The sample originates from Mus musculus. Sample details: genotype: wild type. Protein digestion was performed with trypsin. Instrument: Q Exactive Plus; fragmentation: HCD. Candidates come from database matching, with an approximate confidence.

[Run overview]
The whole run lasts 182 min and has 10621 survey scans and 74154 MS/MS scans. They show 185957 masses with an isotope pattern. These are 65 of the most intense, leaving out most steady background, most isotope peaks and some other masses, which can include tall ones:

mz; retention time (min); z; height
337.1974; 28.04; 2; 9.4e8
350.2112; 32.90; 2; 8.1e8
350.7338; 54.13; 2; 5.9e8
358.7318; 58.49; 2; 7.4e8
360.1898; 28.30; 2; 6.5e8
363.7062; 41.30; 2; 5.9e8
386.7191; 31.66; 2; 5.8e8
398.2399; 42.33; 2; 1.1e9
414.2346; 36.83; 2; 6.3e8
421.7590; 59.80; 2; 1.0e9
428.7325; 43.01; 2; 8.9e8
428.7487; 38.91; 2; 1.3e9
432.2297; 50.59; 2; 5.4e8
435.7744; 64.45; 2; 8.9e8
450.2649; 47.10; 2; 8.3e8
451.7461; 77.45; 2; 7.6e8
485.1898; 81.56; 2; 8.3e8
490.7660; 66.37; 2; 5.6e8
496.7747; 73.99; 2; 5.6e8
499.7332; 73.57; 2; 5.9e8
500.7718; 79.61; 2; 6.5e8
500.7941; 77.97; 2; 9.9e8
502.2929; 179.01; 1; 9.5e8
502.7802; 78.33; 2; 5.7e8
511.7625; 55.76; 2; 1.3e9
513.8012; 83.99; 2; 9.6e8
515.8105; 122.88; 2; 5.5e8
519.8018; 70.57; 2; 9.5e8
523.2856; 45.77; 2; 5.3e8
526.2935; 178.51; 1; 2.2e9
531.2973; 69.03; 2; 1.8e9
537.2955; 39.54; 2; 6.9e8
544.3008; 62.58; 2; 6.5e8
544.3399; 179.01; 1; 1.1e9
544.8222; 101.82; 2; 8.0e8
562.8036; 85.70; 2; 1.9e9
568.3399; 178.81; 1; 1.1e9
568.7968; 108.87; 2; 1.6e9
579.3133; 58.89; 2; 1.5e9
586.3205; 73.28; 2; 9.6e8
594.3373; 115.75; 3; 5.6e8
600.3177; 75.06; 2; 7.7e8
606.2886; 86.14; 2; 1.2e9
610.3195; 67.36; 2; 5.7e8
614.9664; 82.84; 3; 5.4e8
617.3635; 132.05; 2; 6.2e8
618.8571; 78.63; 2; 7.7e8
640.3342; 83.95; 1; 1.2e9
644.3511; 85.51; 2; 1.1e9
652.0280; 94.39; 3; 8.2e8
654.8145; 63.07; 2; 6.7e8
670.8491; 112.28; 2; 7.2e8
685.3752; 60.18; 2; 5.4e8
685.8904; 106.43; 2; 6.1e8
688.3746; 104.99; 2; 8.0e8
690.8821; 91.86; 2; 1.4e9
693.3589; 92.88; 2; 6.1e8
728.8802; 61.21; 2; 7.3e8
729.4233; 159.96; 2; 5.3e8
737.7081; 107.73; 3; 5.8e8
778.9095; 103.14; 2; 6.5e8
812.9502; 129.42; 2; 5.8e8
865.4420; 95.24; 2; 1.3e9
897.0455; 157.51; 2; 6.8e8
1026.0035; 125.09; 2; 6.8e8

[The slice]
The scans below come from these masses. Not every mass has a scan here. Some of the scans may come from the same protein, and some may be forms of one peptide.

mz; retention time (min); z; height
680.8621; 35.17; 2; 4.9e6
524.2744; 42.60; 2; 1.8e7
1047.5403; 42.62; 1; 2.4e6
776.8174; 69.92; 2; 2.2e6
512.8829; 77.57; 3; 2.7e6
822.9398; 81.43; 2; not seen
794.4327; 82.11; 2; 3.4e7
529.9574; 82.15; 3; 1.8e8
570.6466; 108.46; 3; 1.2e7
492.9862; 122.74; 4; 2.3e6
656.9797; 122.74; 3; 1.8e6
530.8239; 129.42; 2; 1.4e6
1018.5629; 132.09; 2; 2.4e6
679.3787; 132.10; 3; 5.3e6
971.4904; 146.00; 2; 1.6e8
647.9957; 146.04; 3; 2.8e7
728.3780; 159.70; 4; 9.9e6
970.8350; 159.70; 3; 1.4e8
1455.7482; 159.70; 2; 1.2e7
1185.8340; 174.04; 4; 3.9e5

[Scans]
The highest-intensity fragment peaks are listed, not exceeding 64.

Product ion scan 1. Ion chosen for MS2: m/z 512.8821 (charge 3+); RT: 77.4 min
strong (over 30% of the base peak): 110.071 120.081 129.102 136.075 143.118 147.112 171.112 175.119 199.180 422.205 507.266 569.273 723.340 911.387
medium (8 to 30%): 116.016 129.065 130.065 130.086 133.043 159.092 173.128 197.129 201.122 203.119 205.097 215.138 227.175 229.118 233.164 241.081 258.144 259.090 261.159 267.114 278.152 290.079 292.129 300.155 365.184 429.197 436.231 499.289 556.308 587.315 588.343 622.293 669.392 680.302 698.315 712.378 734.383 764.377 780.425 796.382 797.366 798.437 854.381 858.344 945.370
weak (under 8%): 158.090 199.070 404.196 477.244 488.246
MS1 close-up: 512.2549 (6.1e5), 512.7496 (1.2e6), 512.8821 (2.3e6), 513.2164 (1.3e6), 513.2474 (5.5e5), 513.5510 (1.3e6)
Explained peaks:
147.112	y1 +K
278.152	y2 +M
365.184	y3 +S
422.205	y4 +G
569.273	y5 +F
698.315	y6 +E
858.344	y7 +C[+57.0215]
945.370	y8 +S
171.112	b2 +AV
300.155	b3 +E
429.197	b4 +E
129.102	y1-H2O
130.086	y1-NH3
404.196	y4-H2O
680.302	y6-H2O
143.118	a2
201.122	internal-VE-CO
205.097	internal-FG
229.118	internal-VE
241.081	internal-EE-H2O
259.090	internal-EE
290.079	internal-C[+57.0215]E
292.129	internal-FGS
120.081	imm F
133.043	imm C(cam)
136.075	imm Y
Likeliest peptide: AVEEYSC[+57.0215]EFGSMK
Certainty: very high
From: Solute carrier family 25 member 3 (Slc25a3, Q8VEM8)

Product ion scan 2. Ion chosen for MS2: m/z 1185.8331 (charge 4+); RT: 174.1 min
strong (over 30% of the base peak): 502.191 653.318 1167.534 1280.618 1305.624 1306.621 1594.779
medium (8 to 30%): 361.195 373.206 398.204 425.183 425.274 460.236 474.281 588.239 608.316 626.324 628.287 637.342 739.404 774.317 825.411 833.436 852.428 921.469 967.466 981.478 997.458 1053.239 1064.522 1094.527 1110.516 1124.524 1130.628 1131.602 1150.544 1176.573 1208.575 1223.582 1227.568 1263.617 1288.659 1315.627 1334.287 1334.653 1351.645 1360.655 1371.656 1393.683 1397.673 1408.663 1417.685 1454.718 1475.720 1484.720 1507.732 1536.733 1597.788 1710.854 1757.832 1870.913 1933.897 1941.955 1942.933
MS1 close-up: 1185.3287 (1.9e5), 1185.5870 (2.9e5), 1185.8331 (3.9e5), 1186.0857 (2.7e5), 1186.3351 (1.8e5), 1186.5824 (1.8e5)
Explained peaks:
361.195	y2 +WR
474.281	y3 +L
637.342	y4 +Y
852.428	y6 +NT
981.478	y7 +E
1110.516	y8 +E
1167.534	y9 +G
1280.618	y10 +L
1393.683	y11 +I
1507.732	y12 +N
1594.779	y13 +S
1757.832	y14 +Y
1870.913	y15 +L
1941.955	y16 +A
1371.656	y34+++
626.324	b6
739.404	b7 +I
1334.287	b35+++
1397.673	y23-H2O++
608.316	b6-H2O
425.274	internal-PTLI
Likeliest peptide: GWAPTLIGYSM[+15.9949]QGLC[+57.0215]KFGFYEVFKALYSNILGEENTYLWR at M+2
Certainty: moderate
Could also be: GWAPTLIGYSM[+15.9949]Q[+0.9840]GLC[+57.0215]KFGFYEVFKALYSNILGEENTYLWR at M+1 - very low
The extra dalton could be deamidation or an isotope peak.
From: Solute carrier family 25 member 3 (Slc25a3, Q8VEM8)

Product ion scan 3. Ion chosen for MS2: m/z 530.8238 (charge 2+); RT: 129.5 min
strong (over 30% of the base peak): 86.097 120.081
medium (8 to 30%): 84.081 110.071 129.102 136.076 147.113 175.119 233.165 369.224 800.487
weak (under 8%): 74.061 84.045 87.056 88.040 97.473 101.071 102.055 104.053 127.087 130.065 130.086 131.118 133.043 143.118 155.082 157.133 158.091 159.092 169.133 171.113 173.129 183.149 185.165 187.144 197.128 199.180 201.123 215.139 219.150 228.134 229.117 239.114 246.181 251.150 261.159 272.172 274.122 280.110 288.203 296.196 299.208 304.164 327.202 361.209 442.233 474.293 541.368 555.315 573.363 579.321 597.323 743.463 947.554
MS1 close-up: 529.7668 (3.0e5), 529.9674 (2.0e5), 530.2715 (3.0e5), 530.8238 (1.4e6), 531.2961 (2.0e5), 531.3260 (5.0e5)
Explained peaks:
147.113	y1 +K
246.181	y2 +V
361.209	y3 +D
474.293	y4 +L
573.363	y5 +V
743.463	y7 +GL
800.487	y8 +G
947.554	y9 +F
261.159	b2 +LF
129.102	y1-H2O
130.086	y1-NH3
233.165	a2
143.118	internal-GL-CO
171.113	internal-GL
201.123	internal-LD-CO
228.134	internal-GGL
229.117	internal-LD
327.202	internal-GGLV
84.081	imm K-NH3
86.097	imm L/I
88.040	imm D
120.081	imm F
Likeliest peptide: LFGGLVLDVK
Certainty: very high
From: Electroneutral sodium bicarbonate exchanger 1 (Slc4a8, Q8JZR6)

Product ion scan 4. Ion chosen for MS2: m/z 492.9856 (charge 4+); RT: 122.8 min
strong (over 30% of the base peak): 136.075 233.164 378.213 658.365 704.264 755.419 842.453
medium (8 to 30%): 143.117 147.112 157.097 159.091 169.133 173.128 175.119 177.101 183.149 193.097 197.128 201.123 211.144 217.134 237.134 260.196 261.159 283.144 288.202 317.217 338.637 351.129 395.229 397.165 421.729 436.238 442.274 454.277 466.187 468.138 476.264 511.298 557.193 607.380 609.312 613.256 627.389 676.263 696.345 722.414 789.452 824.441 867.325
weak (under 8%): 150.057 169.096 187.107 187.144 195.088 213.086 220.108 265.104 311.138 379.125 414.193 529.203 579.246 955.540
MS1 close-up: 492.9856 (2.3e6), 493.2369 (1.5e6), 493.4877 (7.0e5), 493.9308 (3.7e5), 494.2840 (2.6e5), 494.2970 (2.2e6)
Explained peaks:
147.112	y1 +K
260.196	y2 +L
317.217	y3 +G
454.277	y4 +H
511.298	y5 +G
658.365	y6 +F
755.419	y7 +P
378.213	y7++
842.453	y8 +S
421.729	y8++
955.540	y9 +I
237.134	b2 +VH
397.165	b3 +C[+57.0215]
557.193	b4 +C[+57.0215]
704.264	b5 +F
867.325	b6 +Y
824.441	y8-H2O
529.203	a4
173.128	internal-IS-CO
195.088	internal-GH
201.123	internal-IS
233.164	internal-FI-CO
261.159	internal-FI
283.144	internal-FY-CO
311.138	internal-FY
468.138	internal-C[+57.0215]C[+57.0215]F
609.312	internal-PFGHGL
136.075	imm Y
Likeliest peptide: VHC[+57.0215]C[+57.0215]FYFISPFGHGLK
Certainty: very high
From: Septin-2 (Septin2, P42208)

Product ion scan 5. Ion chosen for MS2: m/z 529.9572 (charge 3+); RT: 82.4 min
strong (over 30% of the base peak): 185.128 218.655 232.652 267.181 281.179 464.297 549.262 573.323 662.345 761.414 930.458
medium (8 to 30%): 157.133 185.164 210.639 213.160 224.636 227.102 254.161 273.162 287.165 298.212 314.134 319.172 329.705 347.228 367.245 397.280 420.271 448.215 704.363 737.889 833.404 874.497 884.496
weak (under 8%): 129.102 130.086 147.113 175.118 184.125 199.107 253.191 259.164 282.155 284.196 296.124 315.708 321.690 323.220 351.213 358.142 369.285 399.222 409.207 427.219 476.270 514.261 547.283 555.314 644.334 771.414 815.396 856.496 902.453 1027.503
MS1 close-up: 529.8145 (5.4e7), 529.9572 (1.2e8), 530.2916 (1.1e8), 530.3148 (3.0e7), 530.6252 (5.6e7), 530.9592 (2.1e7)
Explained peaks:
147.113	y1 +K
347.228	y3 +SL
476.270	y4 +E
573.323	y5 +P
287.165	y5++
704.363	y6 +M
833.404	y7 +E
930.458	y8 +P
1027.503	y9 +P
514.261	y9++
737.889	y13++
367.245	b3 +LPR
184.125	b3++
464.297	b4 +P
232.652	b4++
281.179	b5++ +P
329.705	b6++ +P
884.496	b8 +PE
129.102	y1-H2O
130.086	y1-NH3
555.314	y5-H2O
815.396	y7-H2O
175.118	b3-H2O++
856.496	a8
296.124	internal-PES-H2O
314.134	internal-PES
351.213	internal-PRP
358.142	internal-PEM
427.219	internal-PESL
Likeliest peptide: LPRPPPPEMPESLK
Certainty: very high
From: Solute carrier family 25 member 3 (Slc25a3, Q8VEM8)

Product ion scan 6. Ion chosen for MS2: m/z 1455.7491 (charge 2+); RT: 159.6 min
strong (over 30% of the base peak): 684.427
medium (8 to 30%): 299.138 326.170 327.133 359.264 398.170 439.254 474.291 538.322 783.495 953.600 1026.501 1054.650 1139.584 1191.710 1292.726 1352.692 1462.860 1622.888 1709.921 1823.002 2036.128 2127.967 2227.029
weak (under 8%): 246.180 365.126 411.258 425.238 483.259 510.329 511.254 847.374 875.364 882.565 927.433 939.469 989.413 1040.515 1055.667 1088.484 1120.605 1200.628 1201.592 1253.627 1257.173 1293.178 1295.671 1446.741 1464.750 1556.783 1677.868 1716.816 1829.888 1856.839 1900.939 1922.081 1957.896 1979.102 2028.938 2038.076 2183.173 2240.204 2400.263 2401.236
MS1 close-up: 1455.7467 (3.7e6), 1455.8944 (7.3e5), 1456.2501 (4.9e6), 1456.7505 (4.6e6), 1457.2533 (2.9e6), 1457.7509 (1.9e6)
Explained peaks:
246.180	y2 +VK
359.264	y3 +L
474.291	y4 +D
684.427	y6 +PL
783.495	y7 +V
882.565	y8 +V
953.600	y9 +A
1054.650	y10 +T
1191.710	y11 +H
1462.860	y14 +GLT
1622.888	y15 +C[+57.0215]
1709.921	y16 +S
1823.002	y17 +L
1922.081	y18 +V
1979.102	y19 +G
2036.128	y20 +G
2183.173	y21 +F
2240.204	y22 +G
1120.605	y22++
1200.628	y23++ +C[+57.0215]
1257.173	y24++ +L
327.133	b2 +YY
398.170	b3 +A
511.254	b4 +L
875.364	b7 +C[+57.0215]GF
989.413	b9 +GG
1088.484	b10 +V
1856.839	b17
1957.896	b18 +T
2028.938	b19 +A
299.138	a2
483.259	a4
847.374	a7
1446.741	prec-H2O++
326.170	internal-PLD
365.126	internal-C[+57.0215]GF
425.238	internal-VPLD
439.254	internal-PLDL
538.322	internal-PLDLV
Likeliest peptide: YYALC[+57.0215]GFGGVLSC[+57.0215]GLTHTAVVPLDLVK
Certainty: very high
From: Solute carrier family 25 member 3 (Slc25a3, Q8VEM8)

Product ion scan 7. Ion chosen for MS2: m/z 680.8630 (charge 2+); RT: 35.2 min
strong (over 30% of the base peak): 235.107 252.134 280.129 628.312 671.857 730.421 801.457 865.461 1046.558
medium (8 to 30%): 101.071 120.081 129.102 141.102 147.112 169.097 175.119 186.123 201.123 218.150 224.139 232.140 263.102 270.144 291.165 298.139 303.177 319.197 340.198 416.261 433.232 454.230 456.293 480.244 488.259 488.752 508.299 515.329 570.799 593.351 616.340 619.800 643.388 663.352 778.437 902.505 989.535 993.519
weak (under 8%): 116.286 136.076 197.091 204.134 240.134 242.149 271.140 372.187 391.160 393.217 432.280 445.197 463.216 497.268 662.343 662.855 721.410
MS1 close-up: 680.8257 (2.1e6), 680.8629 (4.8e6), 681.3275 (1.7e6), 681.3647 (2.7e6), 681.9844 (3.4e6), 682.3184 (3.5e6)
Explained peaks:
175.119	y1 +R
303.177	y2 +Q
416.261	y3 +L
515.329	y4 +V
643.388	y5 +Q
730.421	y6 +S
801.457	y7 +A
902.505	y8 +T
989.535	y9 +S
1046.558	y10 +G
616.340	y11++ +K[+57.0215]
372.187	b3 +EK[+57.0215]G
298.139	b2-NH3
671.857	prec-H2O++
101.071	imm Q
Likeliest peptide: EK[+57.0215]GSTASQVLQR
Certainty: low
Could also be: [+57.0215]-EKGSTASQVLQR - very low
Localization is not certain.
From: Solute carrier family 25 member 3 (Slc25a3, Q8VEM8), if the peptide is right

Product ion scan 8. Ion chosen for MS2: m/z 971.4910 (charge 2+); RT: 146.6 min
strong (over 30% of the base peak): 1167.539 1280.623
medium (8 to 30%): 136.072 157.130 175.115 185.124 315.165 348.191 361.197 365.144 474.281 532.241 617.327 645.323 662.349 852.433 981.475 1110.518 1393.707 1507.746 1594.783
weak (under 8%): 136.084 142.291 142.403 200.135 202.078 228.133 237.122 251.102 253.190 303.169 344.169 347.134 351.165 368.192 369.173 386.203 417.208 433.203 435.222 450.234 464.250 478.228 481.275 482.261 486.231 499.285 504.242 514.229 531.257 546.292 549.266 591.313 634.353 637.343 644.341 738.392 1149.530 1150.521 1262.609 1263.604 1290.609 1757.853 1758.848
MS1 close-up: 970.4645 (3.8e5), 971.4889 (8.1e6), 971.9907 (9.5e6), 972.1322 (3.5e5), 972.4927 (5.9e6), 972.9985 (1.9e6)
Explained peaks:
361.197	y2 +WR
474.281	y3 +L
637.343	y4 +Y
738.392	y5 +T
852.433	y6 +N
981.475	y7 +E
1110.518	y8 +E
1167.539	y9 +G
1280.623	y10 +L
1393.707	y11 +I
1507.746	y12 +N
1594.783	y13 +S
1757.853	y14 +Y
348.191	b3 +ALY
435.222	b4 +S
549.266	b5 +N
662.349	b6 +I
344.169	y2-NH3
1149.530	y9-H2O
1150.521	y9-NH3
1262.609	y10-H2O
1263.604	y10-NH3
417.208	b4-H2O
531.257	b5-H2O
532.241	b5-NH3
644.341	b6-H2O
645.323	b6-NH3
634.353	a6
228.133	internal-NI
251.102	internal-YS
315.165	internal-SNI
347.134	internal-YSN-H2O
365.144	internal-YSN
478.228	internal-LYSN
1758.848	y14 M+1
Likeliest peptide: ALYSNILGEENTYLWR
Certainty: very high
From: Solute carrier family 25 member 3 (Slc25a3, Q8VEM8)

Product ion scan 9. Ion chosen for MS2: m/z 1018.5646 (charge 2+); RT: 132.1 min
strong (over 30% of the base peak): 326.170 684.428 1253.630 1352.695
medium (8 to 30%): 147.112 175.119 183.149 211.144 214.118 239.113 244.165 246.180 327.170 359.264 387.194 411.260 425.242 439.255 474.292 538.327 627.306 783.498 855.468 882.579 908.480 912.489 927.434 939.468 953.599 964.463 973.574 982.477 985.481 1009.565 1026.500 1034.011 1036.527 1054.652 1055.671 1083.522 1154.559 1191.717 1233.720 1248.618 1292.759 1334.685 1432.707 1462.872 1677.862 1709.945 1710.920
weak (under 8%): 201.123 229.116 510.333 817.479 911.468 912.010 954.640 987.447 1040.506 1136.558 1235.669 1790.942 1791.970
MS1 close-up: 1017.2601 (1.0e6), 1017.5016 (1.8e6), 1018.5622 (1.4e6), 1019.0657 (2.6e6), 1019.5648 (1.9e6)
Relative to scan 6, the neutral mass is about 874.37 Da lighter. Recurring here: that scan's y4, y6, y7, y9, y10, y11, y14 and y16. Moved by the same mass: that scan's b10 to 214.118 (b3 here), b17 to 982.477 (b10 here), b18 to 1083.522 (b11 here), b19 to 1154.559 (b12 here).
Explained peaks:
147.112	y1 +K
246.180	y2 +V
359.264	y3 +L
474.292	y4 +D
684.428	y6 +PL
783.498	y7 +V
953.599	y9 +AV
1054.652	y10 +T
1191.717	y11 +H
1292.759	y12 +T
1462.872	y14 +GL
1709.945	y16 +SC[+57.0215]
855.468	y16++
912.010	y17++ +L
214.118	b3 +GGV
982.477	b10
1083.522	b11 +T
1154.559	b12 +A
1253.630	b13 +V
1352.695	b14 +V
1677.862	b17 +PLD
1790.942	b18 +L
964.463	b10-H2O
1136.558	b12-H2O
1334.685	b14-H2O
1009.565	prec-H2O++
183.149	internal-PL-CO
201.123	internal-LS
211.144	internal-PL
229.116	internal-LD
239.113	internal-TH
326.170	internal-PLD
425.242	internal-VPLD
439.255	internal-PLDL
538.327	internal-PLDLV
Likeliest peptide: GGVLSC[+57.0215]GLTHTAVVPLDLVK
Certainty: very high
From: Solute carrier family 25 member 3 (Slc25a3, Q8VEM8)

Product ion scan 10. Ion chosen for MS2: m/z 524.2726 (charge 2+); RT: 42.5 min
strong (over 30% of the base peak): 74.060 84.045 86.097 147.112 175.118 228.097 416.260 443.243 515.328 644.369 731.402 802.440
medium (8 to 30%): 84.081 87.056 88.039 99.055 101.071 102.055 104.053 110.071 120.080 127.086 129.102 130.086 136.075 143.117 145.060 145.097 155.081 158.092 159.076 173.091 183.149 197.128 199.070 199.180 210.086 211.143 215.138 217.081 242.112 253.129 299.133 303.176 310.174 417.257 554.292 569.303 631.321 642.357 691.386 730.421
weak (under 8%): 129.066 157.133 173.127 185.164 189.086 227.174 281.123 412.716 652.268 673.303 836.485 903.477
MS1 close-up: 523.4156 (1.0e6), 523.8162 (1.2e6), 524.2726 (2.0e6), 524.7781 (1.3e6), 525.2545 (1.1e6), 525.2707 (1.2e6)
Explained peaks:
175.118	y1 +R
303.176	y2 +Q
416.260	y3 +L
515.328	y4 +V
644.369	y5 +Q[+0.9840]
731.402	y6 +S
802.440	y7 +A
903.477	y8 +T
145.060	b2 +GS
158.092	y1-NH3
443.243	y8-H2O++
228.097	b3-H2O
299.133	b4-H2O
145.097	internal-TA-CO
155.081	internal-TA-H2O
159.076	internal-AS
173.091	internal-TA
189.086	internal-ST
199.070	internal-SQ[+0.9840]-H2O
217.081	internal-SQ[+0.9840]
74.060	imm T
84.045	imm Q-NH3
86.097	imm L/I
101.071	imm Q
Likeliest peptide: GSTASQ[+0.9840]VLQR
Certainty: very high
From: Solute carrier family 25 member 3 (Slc25a3, Q8VEM8)

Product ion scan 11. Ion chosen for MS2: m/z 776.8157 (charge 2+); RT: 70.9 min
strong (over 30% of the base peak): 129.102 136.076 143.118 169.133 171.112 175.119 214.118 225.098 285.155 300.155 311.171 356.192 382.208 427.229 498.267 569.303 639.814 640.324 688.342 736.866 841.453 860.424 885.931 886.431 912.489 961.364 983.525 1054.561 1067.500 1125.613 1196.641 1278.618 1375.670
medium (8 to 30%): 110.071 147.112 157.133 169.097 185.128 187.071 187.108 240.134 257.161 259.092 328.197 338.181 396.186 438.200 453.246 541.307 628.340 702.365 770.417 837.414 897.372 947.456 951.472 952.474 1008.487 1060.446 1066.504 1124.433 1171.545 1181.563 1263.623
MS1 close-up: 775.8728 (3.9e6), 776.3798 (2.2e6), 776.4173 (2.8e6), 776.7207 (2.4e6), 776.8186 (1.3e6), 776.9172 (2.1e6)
Compared with scan 1, this peptide measures about 15.99 Da heavier. The peaks in common include scan 1's b2, b3 and y1. Shifted by that mass: that scan's y4 to 438.200, y8 to 961.364.
Explained peaks:
147.112	y1 +K
438.200	y4 +GSM[+15.9949]
961.364	y8
1124.433	y9 +Y
171.112	b2 +AV
300.155	b3 +E
129.102	y1-H2O
897.372	y8-CH4SO
143.118	a2
136.076	imm Y
Likeliest peptide: AVEEYSC[+57.0215]EFGSM[+15.9949]K
Certainty: high
From: Solute carrier family 25 member 3 (Slc25a3, Q8VEM8)

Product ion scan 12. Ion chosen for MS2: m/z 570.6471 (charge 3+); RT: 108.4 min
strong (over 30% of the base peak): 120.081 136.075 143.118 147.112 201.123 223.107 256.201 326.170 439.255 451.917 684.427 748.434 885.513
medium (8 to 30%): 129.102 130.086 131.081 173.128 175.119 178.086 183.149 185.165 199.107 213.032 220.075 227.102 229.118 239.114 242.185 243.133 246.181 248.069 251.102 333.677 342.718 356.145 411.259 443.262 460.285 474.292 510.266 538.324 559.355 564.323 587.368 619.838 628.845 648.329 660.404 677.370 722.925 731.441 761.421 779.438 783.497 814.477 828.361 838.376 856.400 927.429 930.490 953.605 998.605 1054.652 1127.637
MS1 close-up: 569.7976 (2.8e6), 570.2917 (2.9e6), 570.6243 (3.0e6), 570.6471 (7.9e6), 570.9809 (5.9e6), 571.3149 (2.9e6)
Compared with scan 9, this peptide measures about 326.20 Da lighter. The peaks in common include scan 9's y1, y2, y4, y6, y7, y9 and y10. Moved by the same mass: that scan's b12 to 828.361 (b8 here), b13 to 927.429 (b9 here).
Explained peaks:
147.112	y1 +K
246.181	y2 +V
474.292	y4 +DL
587.368	y5 +L
684.427	y6 +P
342.718	y6++
783.497	y7 +V
953.605	y9 +AV
1054.652	y10 +T
248.069	b2 +SC[+57.0215]
828.361	b8
927.429	b9 +V
129.102	y1-H2O
130.086	y1-NH3
722.925	y14-H2O++
220.075	a2
326.170	internal-PLD
439.255	internal-PLDL
538.324	internal-PLDLV
Likeliest peptide: SC[+57.0215]GLTHTAVVPLDLVK
Certainty: very high
From: Solute carrier family 25 member 3 (Slc25a3, Q8VEM8)

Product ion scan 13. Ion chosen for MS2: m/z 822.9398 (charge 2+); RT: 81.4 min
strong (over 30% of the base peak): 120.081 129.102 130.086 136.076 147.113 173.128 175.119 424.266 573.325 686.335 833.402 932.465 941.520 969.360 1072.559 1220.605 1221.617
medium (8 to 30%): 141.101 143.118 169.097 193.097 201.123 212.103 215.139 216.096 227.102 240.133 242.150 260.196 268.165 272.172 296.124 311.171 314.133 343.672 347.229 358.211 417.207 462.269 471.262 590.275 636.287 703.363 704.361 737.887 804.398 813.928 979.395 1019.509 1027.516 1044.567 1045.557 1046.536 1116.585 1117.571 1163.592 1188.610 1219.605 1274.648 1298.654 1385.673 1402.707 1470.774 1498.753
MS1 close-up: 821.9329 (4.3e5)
Compared with scan 5, the neutral mass is about 57.02 Da heavier. Shared peaks include scan 5's y1, y3, y5, y6, y7, y9 and y13++. Moved by the same mass: that scan's b3 to 424.266, b8 to 941.520.
Explained peaks:
147.113	y1 +K
260.196	y2 +L
347.229	y3 +S
573.325	y5 +PE
704.361	y6 +M
833.402	y7 +E
417.207	y7++
1027.516	y9 +PP
1221.617	y11 +PP
737.887	y13++ +PR
268.165	b2 +[+57.0215]-LP
424.266	b3 +R
941.520	b8
471.262	b8++
1072.559	b9 +M
1298.654	b11 +PE
1385.673	b12 +S
129.102	y1-H2O
130.086	y1-NH3
143.118	a1
1044.567	a9
813.928	prec-H2O++
296.124	internal-PES-H2O
314.133	internal-PES
Likeliest peptide: [+57.0215]-LPRPPPPEMPESLK
Certainty: high
From: Solute carrier family 25 member 3 (Slc25a3, Q8VEM8)

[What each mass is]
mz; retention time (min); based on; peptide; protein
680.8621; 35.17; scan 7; EK[+57.0215]GSTASQVLQR (uncertain); Slc25a3, if the peptide is right
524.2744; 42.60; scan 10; GSTASQ[+0.9840]VLQR; Slc25a3
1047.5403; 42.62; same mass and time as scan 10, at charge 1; GSTASQ[+0.9840]VLQR; Slc25a3
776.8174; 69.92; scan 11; AVEEYSC[+57.0215]EFGSM[+15.9949]K; Slc25a3
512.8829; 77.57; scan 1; AVEEYSC[+57.0215]EFGSMK; Slc25a3
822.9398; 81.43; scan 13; [+57.0215]-LPRPPPPEMPESLK; Slc25a3
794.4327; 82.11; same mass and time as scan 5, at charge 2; LPRPPPPEMPESLK; Slc25a3
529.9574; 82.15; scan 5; LPRPPPPEMPESLK; Slc25a3
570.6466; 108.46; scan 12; SC[+57.0215]GLTHTAVVPLDLVK; Slc25a3
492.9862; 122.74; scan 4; VHC[+57.0215]C[+57.0215]FYFISPFGHGLK; Septin2
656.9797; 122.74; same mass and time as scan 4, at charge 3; VHC[+57.0215]C[+57.0215]FYFISPFGHGLK; Septin2
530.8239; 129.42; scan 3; LFGGLVLDVK; Slc4a8
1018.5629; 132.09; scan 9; GGVLSC[+57.0215]GLTHTAVVPLDLVK; Slc25a3
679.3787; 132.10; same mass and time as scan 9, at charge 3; GGVLSC[+57.0215]GLTHTAVVPLDLVK; Slc25a3
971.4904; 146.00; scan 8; ALYSNILGEENTYLWR; Slc25a3
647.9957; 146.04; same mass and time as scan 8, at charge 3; ALYSNILGEENTYLWR; Slc25a3
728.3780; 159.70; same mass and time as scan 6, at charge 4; YYALC[+57.0215]GFGGVLSC[+57.0215]GLTHTAVVPLDLVK; Slc25a3
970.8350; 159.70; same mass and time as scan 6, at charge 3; YYALC[+57.0215]GFGGVLSC[+57.0215]GLTHTAVVPLDLVK; Slc25a3
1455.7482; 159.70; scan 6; YYALC[+57.0215]GFGGVLSC[+57.0215]GLTHTAVVPLDLVK; Slc25a3
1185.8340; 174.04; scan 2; GWAPTLIGYSM[+15.9949]QGLC[+57.0215]KFGFYEVFKALYSNILGEENTYLWR at M+2 (uncertain); Slc25a3

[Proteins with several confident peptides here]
- Scans 1, 2, 5, 6, 8, 9, 10, 11, 12 and 13: 8 peptides of Solute carrier family 25 member 3 (Slc25a3, Q8VEM8). These scans cover residues 46-85, 117-156, 291-300 and 337-350 of its 357 residues. Scan 7 may belong here too.